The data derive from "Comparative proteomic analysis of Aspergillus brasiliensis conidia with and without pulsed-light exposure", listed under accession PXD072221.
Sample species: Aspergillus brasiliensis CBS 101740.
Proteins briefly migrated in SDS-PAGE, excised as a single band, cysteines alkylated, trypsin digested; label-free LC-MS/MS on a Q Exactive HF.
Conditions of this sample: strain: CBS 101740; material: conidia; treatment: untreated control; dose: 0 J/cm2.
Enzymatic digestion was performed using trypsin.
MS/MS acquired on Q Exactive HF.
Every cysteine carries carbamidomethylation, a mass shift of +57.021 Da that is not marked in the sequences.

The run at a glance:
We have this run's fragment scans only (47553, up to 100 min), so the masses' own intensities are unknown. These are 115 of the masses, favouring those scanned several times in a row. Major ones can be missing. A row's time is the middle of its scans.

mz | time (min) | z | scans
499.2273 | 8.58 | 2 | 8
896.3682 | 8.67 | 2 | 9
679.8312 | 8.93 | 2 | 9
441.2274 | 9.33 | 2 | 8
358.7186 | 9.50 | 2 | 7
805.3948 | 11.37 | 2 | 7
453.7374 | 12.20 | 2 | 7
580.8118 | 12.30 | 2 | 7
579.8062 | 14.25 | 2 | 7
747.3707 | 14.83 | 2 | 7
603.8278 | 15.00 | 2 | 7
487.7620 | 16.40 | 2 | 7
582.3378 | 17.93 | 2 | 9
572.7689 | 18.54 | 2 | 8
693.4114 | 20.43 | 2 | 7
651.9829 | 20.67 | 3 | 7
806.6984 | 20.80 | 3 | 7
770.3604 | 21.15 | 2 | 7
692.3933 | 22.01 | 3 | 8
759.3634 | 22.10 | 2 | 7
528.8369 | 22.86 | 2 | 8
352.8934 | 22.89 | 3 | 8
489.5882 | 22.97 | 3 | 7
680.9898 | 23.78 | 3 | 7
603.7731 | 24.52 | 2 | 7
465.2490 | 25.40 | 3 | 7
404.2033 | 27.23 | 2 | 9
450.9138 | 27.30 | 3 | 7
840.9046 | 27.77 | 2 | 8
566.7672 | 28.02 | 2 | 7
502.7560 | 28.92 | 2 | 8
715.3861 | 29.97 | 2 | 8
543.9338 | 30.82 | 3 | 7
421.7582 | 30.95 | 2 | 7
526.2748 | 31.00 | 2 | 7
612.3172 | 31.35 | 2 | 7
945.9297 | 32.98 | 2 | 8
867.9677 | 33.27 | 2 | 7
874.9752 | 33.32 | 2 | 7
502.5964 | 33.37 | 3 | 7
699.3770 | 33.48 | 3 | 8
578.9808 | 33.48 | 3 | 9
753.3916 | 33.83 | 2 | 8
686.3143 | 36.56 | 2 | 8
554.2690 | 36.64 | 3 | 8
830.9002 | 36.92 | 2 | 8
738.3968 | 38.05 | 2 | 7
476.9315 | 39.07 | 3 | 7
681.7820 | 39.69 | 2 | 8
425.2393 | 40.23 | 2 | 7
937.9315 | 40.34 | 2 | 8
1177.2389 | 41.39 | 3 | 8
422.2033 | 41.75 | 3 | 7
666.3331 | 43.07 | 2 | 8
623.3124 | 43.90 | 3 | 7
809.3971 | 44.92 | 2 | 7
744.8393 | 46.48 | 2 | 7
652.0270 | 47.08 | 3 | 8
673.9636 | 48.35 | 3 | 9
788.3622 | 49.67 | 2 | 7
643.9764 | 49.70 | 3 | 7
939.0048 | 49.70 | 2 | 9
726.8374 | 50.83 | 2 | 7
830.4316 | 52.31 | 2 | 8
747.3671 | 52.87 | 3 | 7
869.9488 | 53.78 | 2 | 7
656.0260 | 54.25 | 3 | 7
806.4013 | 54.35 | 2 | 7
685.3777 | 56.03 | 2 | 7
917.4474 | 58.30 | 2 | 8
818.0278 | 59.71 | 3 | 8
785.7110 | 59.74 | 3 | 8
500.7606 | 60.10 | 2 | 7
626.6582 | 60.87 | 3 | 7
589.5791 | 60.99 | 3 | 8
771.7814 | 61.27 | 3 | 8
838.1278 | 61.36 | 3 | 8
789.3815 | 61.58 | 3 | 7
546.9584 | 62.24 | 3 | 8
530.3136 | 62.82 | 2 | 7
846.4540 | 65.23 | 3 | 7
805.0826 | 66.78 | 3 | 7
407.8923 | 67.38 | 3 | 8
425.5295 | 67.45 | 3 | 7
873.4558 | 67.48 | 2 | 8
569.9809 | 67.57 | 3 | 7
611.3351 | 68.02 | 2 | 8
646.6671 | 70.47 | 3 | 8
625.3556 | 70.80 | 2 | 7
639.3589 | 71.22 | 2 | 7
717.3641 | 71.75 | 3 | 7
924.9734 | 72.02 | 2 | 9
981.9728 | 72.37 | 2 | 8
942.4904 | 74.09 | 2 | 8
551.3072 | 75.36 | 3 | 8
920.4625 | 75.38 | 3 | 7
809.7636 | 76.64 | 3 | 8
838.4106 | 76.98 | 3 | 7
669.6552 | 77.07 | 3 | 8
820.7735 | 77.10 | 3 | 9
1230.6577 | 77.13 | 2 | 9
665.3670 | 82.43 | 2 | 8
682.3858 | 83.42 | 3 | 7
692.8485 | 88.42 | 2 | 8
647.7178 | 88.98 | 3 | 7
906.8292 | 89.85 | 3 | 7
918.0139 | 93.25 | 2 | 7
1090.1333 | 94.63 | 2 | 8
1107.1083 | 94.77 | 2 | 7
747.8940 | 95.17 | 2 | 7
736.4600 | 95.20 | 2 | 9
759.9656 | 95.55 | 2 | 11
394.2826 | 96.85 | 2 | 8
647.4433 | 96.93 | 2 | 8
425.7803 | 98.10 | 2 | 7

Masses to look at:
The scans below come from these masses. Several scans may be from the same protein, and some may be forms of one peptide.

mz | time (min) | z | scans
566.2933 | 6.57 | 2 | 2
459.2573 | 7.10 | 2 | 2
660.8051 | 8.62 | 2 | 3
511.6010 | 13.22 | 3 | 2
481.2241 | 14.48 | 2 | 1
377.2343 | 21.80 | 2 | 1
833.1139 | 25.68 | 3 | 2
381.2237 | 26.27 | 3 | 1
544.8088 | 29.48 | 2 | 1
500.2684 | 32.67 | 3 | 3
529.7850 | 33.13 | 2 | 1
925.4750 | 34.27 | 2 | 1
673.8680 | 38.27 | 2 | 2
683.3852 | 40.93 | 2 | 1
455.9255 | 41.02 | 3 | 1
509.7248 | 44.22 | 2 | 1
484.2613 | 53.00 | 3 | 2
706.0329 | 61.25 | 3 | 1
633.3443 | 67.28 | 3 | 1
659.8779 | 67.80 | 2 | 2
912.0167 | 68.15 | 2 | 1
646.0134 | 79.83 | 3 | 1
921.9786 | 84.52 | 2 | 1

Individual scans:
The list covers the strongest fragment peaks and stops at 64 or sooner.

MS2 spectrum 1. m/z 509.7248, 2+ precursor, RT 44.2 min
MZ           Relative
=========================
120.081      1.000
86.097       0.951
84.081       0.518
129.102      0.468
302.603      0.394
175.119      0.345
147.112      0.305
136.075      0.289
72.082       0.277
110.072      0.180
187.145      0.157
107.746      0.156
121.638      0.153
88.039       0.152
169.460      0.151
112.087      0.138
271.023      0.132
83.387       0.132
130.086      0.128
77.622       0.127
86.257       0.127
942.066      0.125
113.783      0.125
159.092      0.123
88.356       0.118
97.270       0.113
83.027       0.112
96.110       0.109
Fragment assignments: no assignments
Proposed sequence: unassigned

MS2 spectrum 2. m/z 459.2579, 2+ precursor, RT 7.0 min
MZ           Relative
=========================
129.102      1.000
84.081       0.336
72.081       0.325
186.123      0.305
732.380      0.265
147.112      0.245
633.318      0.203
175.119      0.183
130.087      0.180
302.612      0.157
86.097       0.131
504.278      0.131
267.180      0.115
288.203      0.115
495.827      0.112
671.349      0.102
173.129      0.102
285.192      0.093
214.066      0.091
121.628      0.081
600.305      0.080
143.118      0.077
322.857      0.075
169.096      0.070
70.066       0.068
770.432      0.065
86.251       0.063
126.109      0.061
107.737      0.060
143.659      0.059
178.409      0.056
Fragment assignments:
m/z 175.119: y1
m/z 288.203: y2
m/z 504.278: y4
m/z 633.318: y5
m/z 732.380: y6
m/z 186.123: b2
m/z 285.192: b3
m/z 169.096: b2-NH3
m/z 267.180: b3-H2O
m/z 72.081: immonium V
m/z 84.081: immonium K-NH3
m/z 86.097: immonium L/I
Proposed sequence: GKVESELR
Confidence: confident
Not ruled out: none close
From: ATP synthase subunit d, mitochondrial (ASPBRDRAFT_46373, A0A1L9UBK4)

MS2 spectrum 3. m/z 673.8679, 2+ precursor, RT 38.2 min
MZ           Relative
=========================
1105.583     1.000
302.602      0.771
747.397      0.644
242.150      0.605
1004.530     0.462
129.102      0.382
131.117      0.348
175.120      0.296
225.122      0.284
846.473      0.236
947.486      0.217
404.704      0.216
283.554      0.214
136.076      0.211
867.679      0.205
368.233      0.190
Fragment assignments:
m/z 175.120: y1
m/z 747.397: y7
m/z 846.473: y8
m/z 1004.530: y10
m/z 1105.583: y11
m/z 242.150: b2
m/z 225.122: b2-NH3
Proposed sequence: LQTGTVGSVESLR
Confidence: fairly confident
Not ruled out: none close
From: Carrier domain-containing protein (ASPBRDRAFT_145702, A0A1L9UYG6)

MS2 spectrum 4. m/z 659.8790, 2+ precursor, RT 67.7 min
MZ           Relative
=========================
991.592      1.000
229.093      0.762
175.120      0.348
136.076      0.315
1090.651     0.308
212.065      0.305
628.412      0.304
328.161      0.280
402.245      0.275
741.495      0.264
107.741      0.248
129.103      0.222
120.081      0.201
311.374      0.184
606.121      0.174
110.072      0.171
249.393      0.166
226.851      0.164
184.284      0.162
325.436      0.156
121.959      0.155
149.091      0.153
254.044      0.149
Fragment assignments:
m/z 175.120: y1
m/z 402.245: y4
m/z 628.412: y6
m/z 741.495: y7
m/z 991.592: y9
m/z 1090.651: y10
m/z 229.093: b2
m/z 328.161: b3
m/z 212.065: b2-NH3
m/z 136.076: immonium Y
Proposed sequence: NNVSYLIIGGLR
Confidence: confident
Not ruled out: none close
From: Carrier domain-containing protein (ASPBRDRAFT_145702, A0A1L9UYG6)

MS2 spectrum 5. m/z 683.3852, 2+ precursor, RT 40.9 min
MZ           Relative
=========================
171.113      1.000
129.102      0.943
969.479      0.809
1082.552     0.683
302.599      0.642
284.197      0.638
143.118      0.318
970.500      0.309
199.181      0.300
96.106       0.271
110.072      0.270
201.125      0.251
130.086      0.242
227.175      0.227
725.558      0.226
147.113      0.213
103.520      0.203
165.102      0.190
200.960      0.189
Fragment assignments:
m/z 147.113: y1
m/z 969.479: y8
m/z 1082.552: y9
m/z 171.113: b2
m/z 284.197: b3
m/z 129.102: y1-H2O
m/z 130.086: y1-NH3
m/z 143.118: a2
m/z 199.181: LL-CO internal
m/z 201.125: LS internal
m/z 227.175: LL internal
Proposed sequence: VALLSDSYKLEK
Confidence: fairly confident
Not ruled out: none close
From: 26S proteasome regulatory subunit 8 homolog (ASPBRDRAFT_114682, A0A1L9UYZ9)

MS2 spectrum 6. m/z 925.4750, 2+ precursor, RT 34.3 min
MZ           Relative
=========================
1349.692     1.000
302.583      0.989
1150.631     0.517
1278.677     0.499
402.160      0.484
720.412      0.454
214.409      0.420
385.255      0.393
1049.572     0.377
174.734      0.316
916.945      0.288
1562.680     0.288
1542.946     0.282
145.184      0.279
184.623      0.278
Fragment assignments:
m/z 385.255: y3
m/z 720.412: y6
m/z 1049.572: y9
m/z 1278.677: y11
m/z 402.160: b4
Proposed sequence: NATDVAQTDLTPTHPIR
Confidence: fairly confident
Not ruled out: none close
From: 14-3-3 domain-containing protein (ASPBRDRAFT_197436, A0A1L9UGE7)

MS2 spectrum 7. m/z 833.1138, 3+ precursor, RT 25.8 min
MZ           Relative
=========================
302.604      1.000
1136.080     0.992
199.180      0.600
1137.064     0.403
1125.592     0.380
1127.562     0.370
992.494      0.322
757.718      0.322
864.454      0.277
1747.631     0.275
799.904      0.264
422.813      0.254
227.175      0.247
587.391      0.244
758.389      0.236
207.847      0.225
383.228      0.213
Fragment assignments:
m/z 587.391: y5
m/z 1125.592: y10
m/z 799.904: y14++
m/z 992.494: y17++
m/z 1136.080: y20++
m/z 757.718: y20+++
m/z 227.175: b2
m/z 1127.562: y20-NH3++
m/z 383.228: b4-H2O
m/z 199.180: a2
Proposed sequence: IISSIEQKEESKGSEQHVSIIR
Confidence: tentative
Not ruled out: none close
From: 14-3-3 domain-containing protein (ASPBRDRAFT_197436, A0A1L9UGE7), if the peptide is right

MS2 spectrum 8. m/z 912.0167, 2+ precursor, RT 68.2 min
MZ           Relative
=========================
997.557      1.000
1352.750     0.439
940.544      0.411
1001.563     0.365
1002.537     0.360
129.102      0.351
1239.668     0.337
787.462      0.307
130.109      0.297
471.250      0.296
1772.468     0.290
Fragment assignments:
m/z 940.544: y10
m/z 997.557: y11
m/z 471.250: b5
m/z 1239.668: b13
m/z 1352.750: b14
m/z 129.102: y1-H2O
Proposed sequence: GSNIVIEIGPSATLAGPVK
Confidence: fairly confident
Not ruled out: none close
From: Carrier domain-containing protein (ASPBRDRAFT_145702, A0A1L9UYG6)

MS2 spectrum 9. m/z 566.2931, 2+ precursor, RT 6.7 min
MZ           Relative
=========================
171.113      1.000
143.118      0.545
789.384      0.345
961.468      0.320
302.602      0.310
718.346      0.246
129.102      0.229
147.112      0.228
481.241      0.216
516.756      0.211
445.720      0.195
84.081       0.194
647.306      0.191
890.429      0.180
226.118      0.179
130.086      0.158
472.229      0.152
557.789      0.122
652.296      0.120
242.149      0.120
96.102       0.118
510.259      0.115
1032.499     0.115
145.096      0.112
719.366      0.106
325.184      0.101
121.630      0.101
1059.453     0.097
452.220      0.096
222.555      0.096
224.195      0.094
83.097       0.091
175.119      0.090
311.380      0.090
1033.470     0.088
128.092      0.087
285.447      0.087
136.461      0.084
Fragment assignments:
m/z 147.112: y1
m/z 510.259: y4
m/z 647.306: y5
m/z 718.346: y6
m/z 789.384: y7
m/z 890.429: y8
m/z 445.720: y8++
m/z 961.468: y9
m/z 481.241: y9++
m/z 1032.499: y10
m/z 516.756: y10++
m/z 171.113: b2
m/z 242.149: b3
m/z 129.102: y1-H2O
m/z 130.086: y1-NH3
m/z 472.229: y9-H2O++
m/z 325.184: b4-H2O
m/z 143.118: a2
m/z 84.081: immonium K-NH3
Proposed sequence: VAATAAHEAYK
Confidence: confident
Not ruled out: none close
From: 14-3-3 domain-containing protein (ASPBRDRAFT_197436, A0A1L9UGE7)

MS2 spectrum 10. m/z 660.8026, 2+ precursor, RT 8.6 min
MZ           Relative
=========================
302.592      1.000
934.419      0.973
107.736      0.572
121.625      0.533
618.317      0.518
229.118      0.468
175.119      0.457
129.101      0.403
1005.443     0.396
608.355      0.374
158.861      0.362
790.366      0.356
Fragment assignments:
m/z 175.119: y1
m/z 618.317: y5
m/z 790.366: y7
m/z 934.419: y9
m/z 1005.443: y10
m/z 229.118: b2
Proposed sequence: IDSAGSGDSEVQR
Confidence: confident
Not ruled out: none close
From: 26S proteasome regulatory subunit 8 homolog (ASPBRDRAFT_114682, A0A1L9UYZ9)

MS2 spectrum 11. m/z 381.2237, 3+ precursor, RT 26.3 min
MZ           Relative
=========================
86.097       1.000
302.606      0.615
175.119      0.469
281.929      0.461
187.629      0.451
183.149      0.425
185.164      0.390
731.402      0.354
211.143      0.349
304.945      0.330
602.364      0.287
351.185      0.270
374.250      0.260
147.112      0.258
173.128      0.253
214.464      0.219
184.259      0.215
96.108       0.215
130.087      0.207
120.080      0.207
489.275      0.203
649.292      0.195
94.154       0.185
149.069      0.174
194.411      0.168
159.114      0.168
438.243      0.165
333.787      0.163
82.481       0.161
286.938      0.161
Fragment assignments:
m/z 175.119: y1
m/z 374.250: y3
m/z 187.629: y3++
m/z 489.275: y4
m/z 602.364: y5
m/z 731.402: y6
m/z 86.097: immonium L/I
Proposed sequence: TPIVELDAKR
Confidence: confident
Not ruled out: none close
From: Threonine synthase (ASPBRDRAFT_43453, A0A1L9UKJ6)

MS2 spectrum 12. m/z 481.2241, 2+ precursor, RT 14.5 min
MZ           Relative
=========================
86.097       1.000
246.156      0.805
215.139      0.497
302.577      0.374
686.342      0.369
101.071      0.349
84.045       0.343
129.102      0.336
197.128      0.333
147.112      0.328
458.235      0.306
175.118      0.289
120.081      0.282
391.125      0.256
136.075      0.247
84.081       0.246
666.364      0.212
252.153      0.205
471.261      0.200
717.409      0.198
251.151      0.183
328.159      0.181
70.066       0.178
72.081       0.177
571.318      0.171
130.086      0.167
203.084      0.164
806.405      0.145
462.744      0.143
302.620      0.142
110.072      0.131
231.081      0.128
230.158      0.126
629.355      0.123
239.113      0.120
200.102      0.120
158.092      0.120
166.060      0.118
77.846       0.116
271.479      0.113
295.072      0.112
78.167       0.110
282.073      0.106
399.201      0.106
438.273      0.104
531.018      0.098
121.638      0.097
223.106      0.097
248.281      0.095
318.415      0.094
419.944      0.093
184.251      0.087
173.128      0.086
Fragment assignments:
m/z 175.118: y1
m/z 246.156: y2
m/z 458.235: y4
m/z 571.318: y5
m/z 686.342: y6
m/z 391.125: b3
m/z 158.092: y1-NH3
m/z 70.066: immonium P
m/z 84.045: immonium Q-NH3
m/z 86.097: immonium L/I
m/z 101.071: immonium Q
Proposed sequence: M(+15.99)QDIPDAR
Confidence: confident
Not ruled out: none close
From: Carrier domain-containing protein (ASPBRDRAFT_145702, A0A1L9UYG6)

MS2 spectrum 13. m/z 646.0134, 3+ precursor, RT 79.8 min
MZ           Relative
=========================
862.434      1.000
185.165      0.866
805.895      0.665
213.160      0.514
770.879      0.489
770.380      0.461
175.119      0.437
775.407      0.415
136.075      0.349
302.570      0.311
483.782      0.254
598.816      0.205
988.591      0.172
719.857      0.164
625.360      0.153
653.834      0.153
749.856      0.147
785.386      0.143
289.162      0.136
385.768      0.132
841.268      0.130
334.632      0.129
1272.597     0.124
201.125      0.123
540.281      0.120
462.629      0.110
Fragment assignments:
m/z 175.119: y1
m/z 625.360: y4
m/z 483.782: y7++
m/z 719.857: y11++
m/z 770.380: y12++
m/z 805.895: y13++
m/z 862.434: y14++
m/z 213.160: b2
m/z 653.834: y10-H2O++
m/z 185.165: a2
m/z 770.879: y12++ M+1
Proposed sequence: LVIATNENDILDRFFR
Confidence: fairly confident
Not ruled out: none close
From: Threonine synthase (ASPBRDRAFT_43453, A0A1L9UKJ6)

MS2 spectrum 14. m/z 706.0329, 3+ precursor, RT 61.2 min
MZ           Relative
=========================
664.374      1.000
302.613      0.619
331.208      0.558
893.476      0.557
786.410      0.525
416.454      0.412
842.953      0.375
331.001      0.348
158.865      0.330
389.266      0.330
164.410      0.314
Fragment assignments:
m/z 331.208: y3
m/z 664.374: y13++
m/z 786.410: y15++
m/z 842.953: y16++
m/z 893.476: y17++
Proposed sequence: LGCTIEDIRGNVLSAADVGR
Confidence: fairly confident
Not ruled out: none close
From: Carrier domain-containing protein (ASPBRDRAFT_145702, A0A1L9UYG6)

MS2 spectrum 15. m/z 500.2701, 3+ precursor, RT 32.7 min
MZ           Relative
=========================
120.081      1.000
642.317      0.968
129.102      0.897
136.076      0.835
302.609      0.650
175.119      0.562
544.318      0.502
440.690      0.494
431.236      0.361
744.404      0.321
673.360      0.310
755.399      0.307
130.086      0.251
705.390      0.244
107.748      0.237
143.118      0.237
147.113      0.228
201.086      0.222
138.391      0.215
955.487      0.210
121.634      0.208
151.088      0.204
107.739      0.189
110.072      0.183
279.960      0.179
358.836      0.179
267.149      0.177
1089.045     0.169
Fragment assignments:
m/z 175.119: y1
m/z 431.236: y3
m/z 544.318: y4
m/z 673.360: y5
m/z 744.404: y6
m/z 642.317: b6
m/z 755.399: b7
m/z 955.487: b9
Proposed sequence: LRDAGELAELQQR
Confidence: confident
Not ruled out: none close
From: Phosphoglucomutase (ASPBRDRAFT_54541, A0A1L9UM74)

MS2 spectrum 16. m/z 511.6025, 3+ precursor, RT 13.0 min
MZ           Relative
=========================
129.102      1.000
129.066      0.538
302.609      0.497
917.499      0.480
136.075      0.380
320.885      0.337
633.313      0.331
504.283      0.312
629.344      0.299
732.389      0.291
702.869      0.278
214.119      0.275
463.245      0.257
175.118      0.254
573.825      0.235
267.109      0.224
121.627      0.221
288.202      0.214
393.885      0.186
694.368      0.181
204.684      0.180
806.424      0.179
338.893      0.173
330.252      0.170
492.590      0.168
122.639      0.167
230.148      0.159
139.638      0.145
Compared with scan 2, this peptide measures about 615.28 Da heavier. The peaks in common include scan 2's y1, y2, y4, y5 and y6.
Fragment assignments:
m/z 175.118: y1
m/z 288.202: y2
m/z 504.283: y4
m/z 633.313: y5
m/z 732.389: y6
m/z 917.499: y8
m/z 573.825: y10++
m/z 702.869: y12++
m/z 492.590: y13+++
m/z 129.066: b2
m/z 629.344: y11-H2O++
m/z 230.148: TK internal
Proposed sequence: GAEETKGKVESELR
Confidence: confident
Not ruled out: none close
From: ATP synthase subunit d, mitochondrial (ASPBRDRAFT_46373, A0A1L9UBK4)

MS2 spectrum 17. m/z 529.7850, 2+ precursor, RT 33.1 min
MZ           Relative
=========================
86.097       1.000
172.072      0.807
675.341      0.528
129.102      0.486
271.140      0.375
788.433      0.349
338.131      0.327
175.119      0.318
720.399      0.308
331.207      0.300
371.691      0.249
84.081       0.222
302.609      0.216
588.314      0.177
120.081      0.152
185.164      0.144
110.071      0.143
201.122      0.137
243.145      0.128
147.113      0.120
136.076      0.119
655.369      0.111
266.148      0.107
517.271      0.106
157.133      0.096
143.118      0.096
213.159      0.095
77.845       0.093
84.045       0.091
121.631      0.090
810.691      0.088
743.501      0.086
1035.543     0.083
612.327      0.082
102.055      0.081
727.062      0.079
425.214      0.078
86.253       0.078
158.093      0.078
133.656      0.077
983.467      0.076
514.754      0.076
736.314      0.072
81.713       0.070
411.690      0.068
Fragment assignments:
m/z 175.119: y1
m/z 331.207: y3
m/z 517.271: y5
m/z 588.314: y6
m/z 675.341: y7
m/z 788.433: y8
m/z 172.072: b2
m/z 271.140: b3
m/z 158.093: y1-NH3
m/z 243.145: a3
m/z 185.164: VL-CO internal
m/z 201.122: LS internal
m/z 213.159: VL internal
m/z 86.097: immonium L/I
Proposed sequence: GNVLSAADVGR
Confidence: confident
Not ruled out: none close
From: Carrier domain-containing protein (ASPBRDRAFT_145702, A0A1L9UYG6)

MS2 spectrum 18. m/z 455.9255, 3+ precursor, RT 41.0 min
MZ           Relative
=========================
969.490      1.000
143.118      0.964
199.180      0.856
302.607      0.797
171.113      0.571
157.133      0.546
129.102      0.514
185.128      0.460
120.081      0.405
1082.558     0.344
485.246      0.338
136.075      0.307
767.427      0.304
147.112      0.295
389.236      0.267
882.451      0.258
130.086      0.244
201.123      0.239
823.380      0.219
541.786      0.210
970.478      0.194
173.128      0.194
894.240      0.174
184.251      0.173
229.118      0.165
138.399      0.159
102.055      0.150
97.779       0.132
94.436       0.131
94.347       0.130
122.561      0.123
Same neutral mass as scan 5, in a different charge state and at about the same time. Shared peaks include scan 5's b2, y1, y8 and y9.
Fragment assignments:
m/z 147.112: y1
m/z 389.236: y3
m/z 767.427: y6
m/z 882.451: y7
m/z 969.490: y8
m/z 485.246: y8++
m/z 1082.558: y9
m/z 541.786: y9++
m/z 171.113: b2
m/z 129.102: y1-H2O
m/z 130.086: y1-NH3
m/z 143.118: a2
m/z 157.133: AL-CO internal
m/z 173.128: LS-CO internal
m/z 185.128: AL internal
m/z 201.123: LS internal
m/z 102.055: immonium E
m/z 136.075: immonium Y
Proposed sequence: VALLSDSYKLEK
Confidence: confident
Not ruled out: none close
From: 26S proteasome regulatory subunit 8 homolog (ASPBRDRAFT_114682, A0A1L9UYZ9)

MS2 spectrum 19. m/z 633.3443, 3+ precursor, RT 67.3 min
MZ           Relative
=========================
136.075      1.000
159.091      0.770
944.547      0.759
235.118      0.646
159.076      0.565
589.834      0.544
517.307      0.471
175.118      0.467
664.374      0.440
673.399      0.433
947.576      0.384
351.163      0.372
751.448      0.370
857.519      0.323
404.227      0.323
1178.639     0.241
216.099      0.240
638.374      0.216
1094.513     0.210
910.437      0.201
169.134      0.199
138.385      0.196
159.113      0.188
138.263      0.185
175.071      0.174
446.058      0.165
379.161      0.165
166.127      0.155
Fragment assignments:
m/z 175.118: y1
m/z 517.307: y5
m/z 673.399: y7
m/z 857.519: y9
m/z 944.547: y10
m/z 589.834: y12++
m/z 159.076: b2
m/z 216.099: b3
m/z 379.161: b4
m/z 1094.513: b11-H2O
m/z 351.163: a4
m/z 235.118: PH internal
m/z 136.075: immonium Y
Proposed sequence: TGGYILDPHSAIGVAASLR
Confidence: confident
Not ruled out: none close
From: Threonine synthase (ASPBRDRAFT_43453, A0A1L9UKJ6)

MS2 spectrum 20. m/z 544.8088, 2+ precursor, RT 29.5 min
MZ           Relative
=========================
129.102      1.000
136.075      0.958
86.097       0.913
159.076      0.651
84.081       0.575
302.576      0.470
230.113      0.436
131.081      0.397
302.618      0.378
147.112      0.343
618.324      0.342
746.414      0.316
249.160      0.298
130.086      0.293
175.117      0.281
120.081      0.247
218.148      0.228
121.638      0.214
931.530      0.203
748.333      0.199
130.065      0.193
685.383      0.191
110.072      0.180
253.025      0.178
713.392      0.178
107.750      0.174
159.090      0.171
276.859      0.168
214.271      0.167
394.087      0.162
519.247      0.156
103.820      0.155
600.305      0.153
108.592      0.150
Fragment assignments:
m/z 147.112: y1
m/z 218.148: y2
m/z 519.247: y4
m/z 618.324: y5
m/z 746.414: y6
m/z 159.076: b2
m/z 230.113: b3
m/z 685.383: b7
m/z 129.102: y1-H2O
m/z 130.086: y1-NH3
m/z 600.305: y5-H2O
m/z 131.081: a2
m/z 84.081: immonium K-NH3
m/z 86.097: immonium L/I
m/z 159.090: immonium W
Proposed sequence: SAALKVDWAK
Confidence: confident
Not ruled out: none close
From: ATP synthase subunit d, mitochondrial (ASPBRDRAFT_46373, A0A1L9UBK4)

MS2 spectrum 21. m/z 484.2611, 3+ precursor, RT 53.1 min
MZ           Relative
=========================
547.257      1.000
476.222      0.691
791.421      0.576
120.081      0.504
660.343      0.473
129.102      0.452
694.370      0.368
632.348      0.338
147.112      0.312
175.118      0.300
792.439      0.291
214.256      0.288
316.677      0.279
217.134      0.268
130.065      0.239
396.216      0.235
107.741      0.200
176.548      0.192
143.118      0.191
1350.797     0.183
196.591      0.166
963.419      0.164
Fragment assignments:
m/z 147.112: y1
m/z 694.370: y6
m/z 791.421: y7
m/z 396.216: y7++
m/z 476.222: b4
m/z 547.257: b5
m/z 660.343: b6
m/z 129.102: y1-H2O
m/z 632.348: a6
m/z 120.081: immonium F
Proposed sequence: FRGDALPFESLAK
Confidence: fairly confident
Not ruled out: none close
From: Carrier domain-containing protein (ASPBRDRAFT_145702, A0A1L9UYG6)

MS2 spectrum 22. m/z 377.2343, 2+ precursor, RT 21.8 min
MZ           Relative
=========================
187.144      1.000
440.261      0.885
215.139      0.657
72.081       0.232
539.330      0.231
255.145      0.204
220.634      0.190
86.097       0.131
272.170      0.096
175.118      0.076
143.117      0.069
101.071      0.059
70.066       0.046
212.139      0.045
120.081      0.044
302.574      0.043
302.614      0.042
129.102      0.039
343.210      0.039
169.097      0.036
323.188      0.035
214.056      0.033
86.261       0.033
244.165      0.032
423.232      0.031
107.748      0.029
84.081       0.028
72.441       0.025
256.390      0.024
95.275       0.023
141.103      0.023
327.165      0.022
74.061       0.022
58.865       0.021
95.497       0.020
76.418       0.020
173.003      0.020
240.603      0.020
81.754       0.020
Fragment assignments:
m/z 175.118: y1
m/z 272.170: y2
m/z 343.210: y3
m/z 440.261: y4
m/z 220.634: y4++
m/z 539.330: y5
m/z 215.139: b2
m/z 255.145: y2-NH3
m/z 423.232: y4-NH3
m/z 74.061: a1
m/z 187.144: a2
m/z 141.103: PA-CO internal
m/z 169.097: PA internal
m/z 70.066: immonium P
m/z 72.081: immonium V
m/z 86.097: immonium L/I
Proposed sequence: TLVPAPR
Confidence: confident
Not ruled out: none close
From: 40S ribosomal protein S27 (ASPBRDRAFT_191493, A0A1L9V2T0)

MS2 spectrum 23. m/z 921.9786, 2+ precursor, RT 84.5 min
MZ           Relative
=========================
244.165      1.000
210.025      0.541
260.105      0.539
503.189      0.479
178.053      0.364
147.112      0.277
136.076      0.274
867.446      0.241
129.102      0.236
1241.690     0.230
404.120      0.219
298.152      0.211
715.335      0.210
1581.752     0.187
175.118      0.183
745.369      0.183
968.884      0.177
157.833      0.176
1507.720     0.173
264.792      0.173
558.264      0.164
Fragment assignments:
m/z 147.112: y1
m/z 244.165: y2
m/z 1241.690: y11
m/z 260.105: b2
m/z 503.189: b4
m/z 715.335: b6
m/z 129.102: y1-H2O
m/z 1581.752: b14-H2O
m/z 404.120: CQD internal
Proposed sequence: VCQDVLDVLDESLIPK
Confidence: fairly confident
Not ruled out: none close
From: 14-3-3 domain-containing protein (ASPBRDRAFT_197436, A0A1L9UGE7)

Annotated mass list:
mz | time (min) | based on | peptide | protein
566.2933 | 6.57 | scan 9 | VAATAAHEAYK | 14-3-3 domain-containing protein (A0A1L9UGE7)
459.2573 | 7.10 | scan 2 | GKVESELR | ATP synthase subunit d, mitochondrial (A0A1L9UBK4)
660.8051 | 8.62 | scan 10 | IDSAGSGDSEVQR | 26S proteasome regulatory subunit 8 homolog (A0A1L9UYZ9)
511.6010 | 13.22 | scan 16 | GAEETKGKVESELR | ATP synthase subunit d, mitochondrial (A0A1L9UBK4)
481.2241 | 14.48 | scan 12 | M(+15.99)QDIPDAR | Carrier domain-containing protein (A0A1L9UYG6)
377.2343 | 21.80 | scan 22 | TLVPAPR | 40S ribosomal protein S27 (A0A1L9V2T0)
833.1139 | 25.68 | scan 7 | IISSIEQKEESKGSEQHVSIIR (uncertain) | 14-3-3 domain-containing protein (A0A1L9UGE7), if the peptide is right
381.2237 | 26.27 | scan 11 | TPIVELDAKR | Threonine synthase (A0A1L9UKJ6)
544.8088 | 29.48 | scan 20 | SAALKVDWAK | ATP synthase subunit d, mitochondrial (A0A1L9UBK4)
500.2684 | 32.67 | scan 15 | LRDAGELAELQQR | Phosphoglucomutase (A0A1L9UM74)
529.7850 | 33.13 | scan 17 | GNVLSAADVGR | Carrier domain-containing protein (A0A1L9UYG6)
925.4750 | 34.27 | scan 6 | NATDVAQTDLTPTHPIR | 14-3-3 domain-containing protein (A0A1L9UGE7)
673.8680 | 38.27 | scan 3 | LQTGTVGSVESLR | Carrier domain-containing protein (A0A1L9UYG6)
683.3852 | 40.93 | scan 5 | VALLSDSYKLEK | 26S proteasome regulatory subunit 8 homolog (A0A1L9UYZ9)
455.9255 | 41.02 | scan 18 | VALLSDSYKLEK | 26S proteasome regulatory subunit 8 homolog (A0A1L9UYZ9)
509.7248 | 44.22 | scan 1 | unlabelled | -
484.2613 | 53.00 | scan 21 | FRGDALPFESLAK | Carrier domain-containing protein (A0A1L9UYG6)
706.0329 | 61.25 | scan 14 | LGCTIEDIRGNVLSAADVGR | Carrier domain-containing protein (A0A1L9UYG6)
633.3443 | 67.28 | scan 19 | TGGYILDPHSAIGVAASLR | Threonine synthase (A0A1L9UKJ6)
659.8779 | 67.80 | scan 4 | NNVSYLIIGGLR | Carrier domain-containing protein (A0A1L9UYG6)
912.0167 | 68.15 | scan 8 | GSNIVIEIGPSATLAGPVK | Carrier domain-containing protein (A0A1L9UYG6)
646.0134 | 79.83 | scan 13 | LVIATNENDILDRFFR | Threonine synthase (A0A1L9UKJ6)
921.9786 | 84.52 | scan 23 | VCQDVLDVLDESLIPK | 14-3-3 domain-containing protein (A0A1L9UGE7)

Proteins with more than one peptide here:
- Scans 2, 16 and 20: 3 peptides of ATP synthase subunit d, mitochondrial (ASPBRDRAFT_46373, A0A1L9UBK4). These scans cover residues 5-14 and 102-115 of its 173 residues.
- Scans 3, 4, 8, 12, 14, 17 and 21: 7 peptides of Carrier domain-containing protein (ASPBRDRAFT_145702, A0A1L9UYG6). These scans cover residues 785-792, 817-835, 1458-1470, 1645-1657, 1987-1998 and 2039-2058 of its 2359 residues.
- Scans 5, 10 and 18: 2 peptides of 26S proteasome regulatory subunit 8 homolog (ASPBRDRAFT_114682, A0A1L9UYZ9). These scans cover residues 97-108 and 242-254 of its 389 residues.
- Scans 6, 9 and 23: 3 peptides of 14-3-3 domain-containing protein (ASPBRDRAFT_197436, A0A1L9UGE7). These scans cover residues 125-140 and 172-199 of its 300 residues. Scan 7 may belong here too.
- Scans 11, 13 and 19: 3 peptides of Threonine synthase (ASPBRDRAFT_43453, A0A1L9UKJ6). These scans cover residues 96-105, 296-311 and 433-451 of its 534 residues.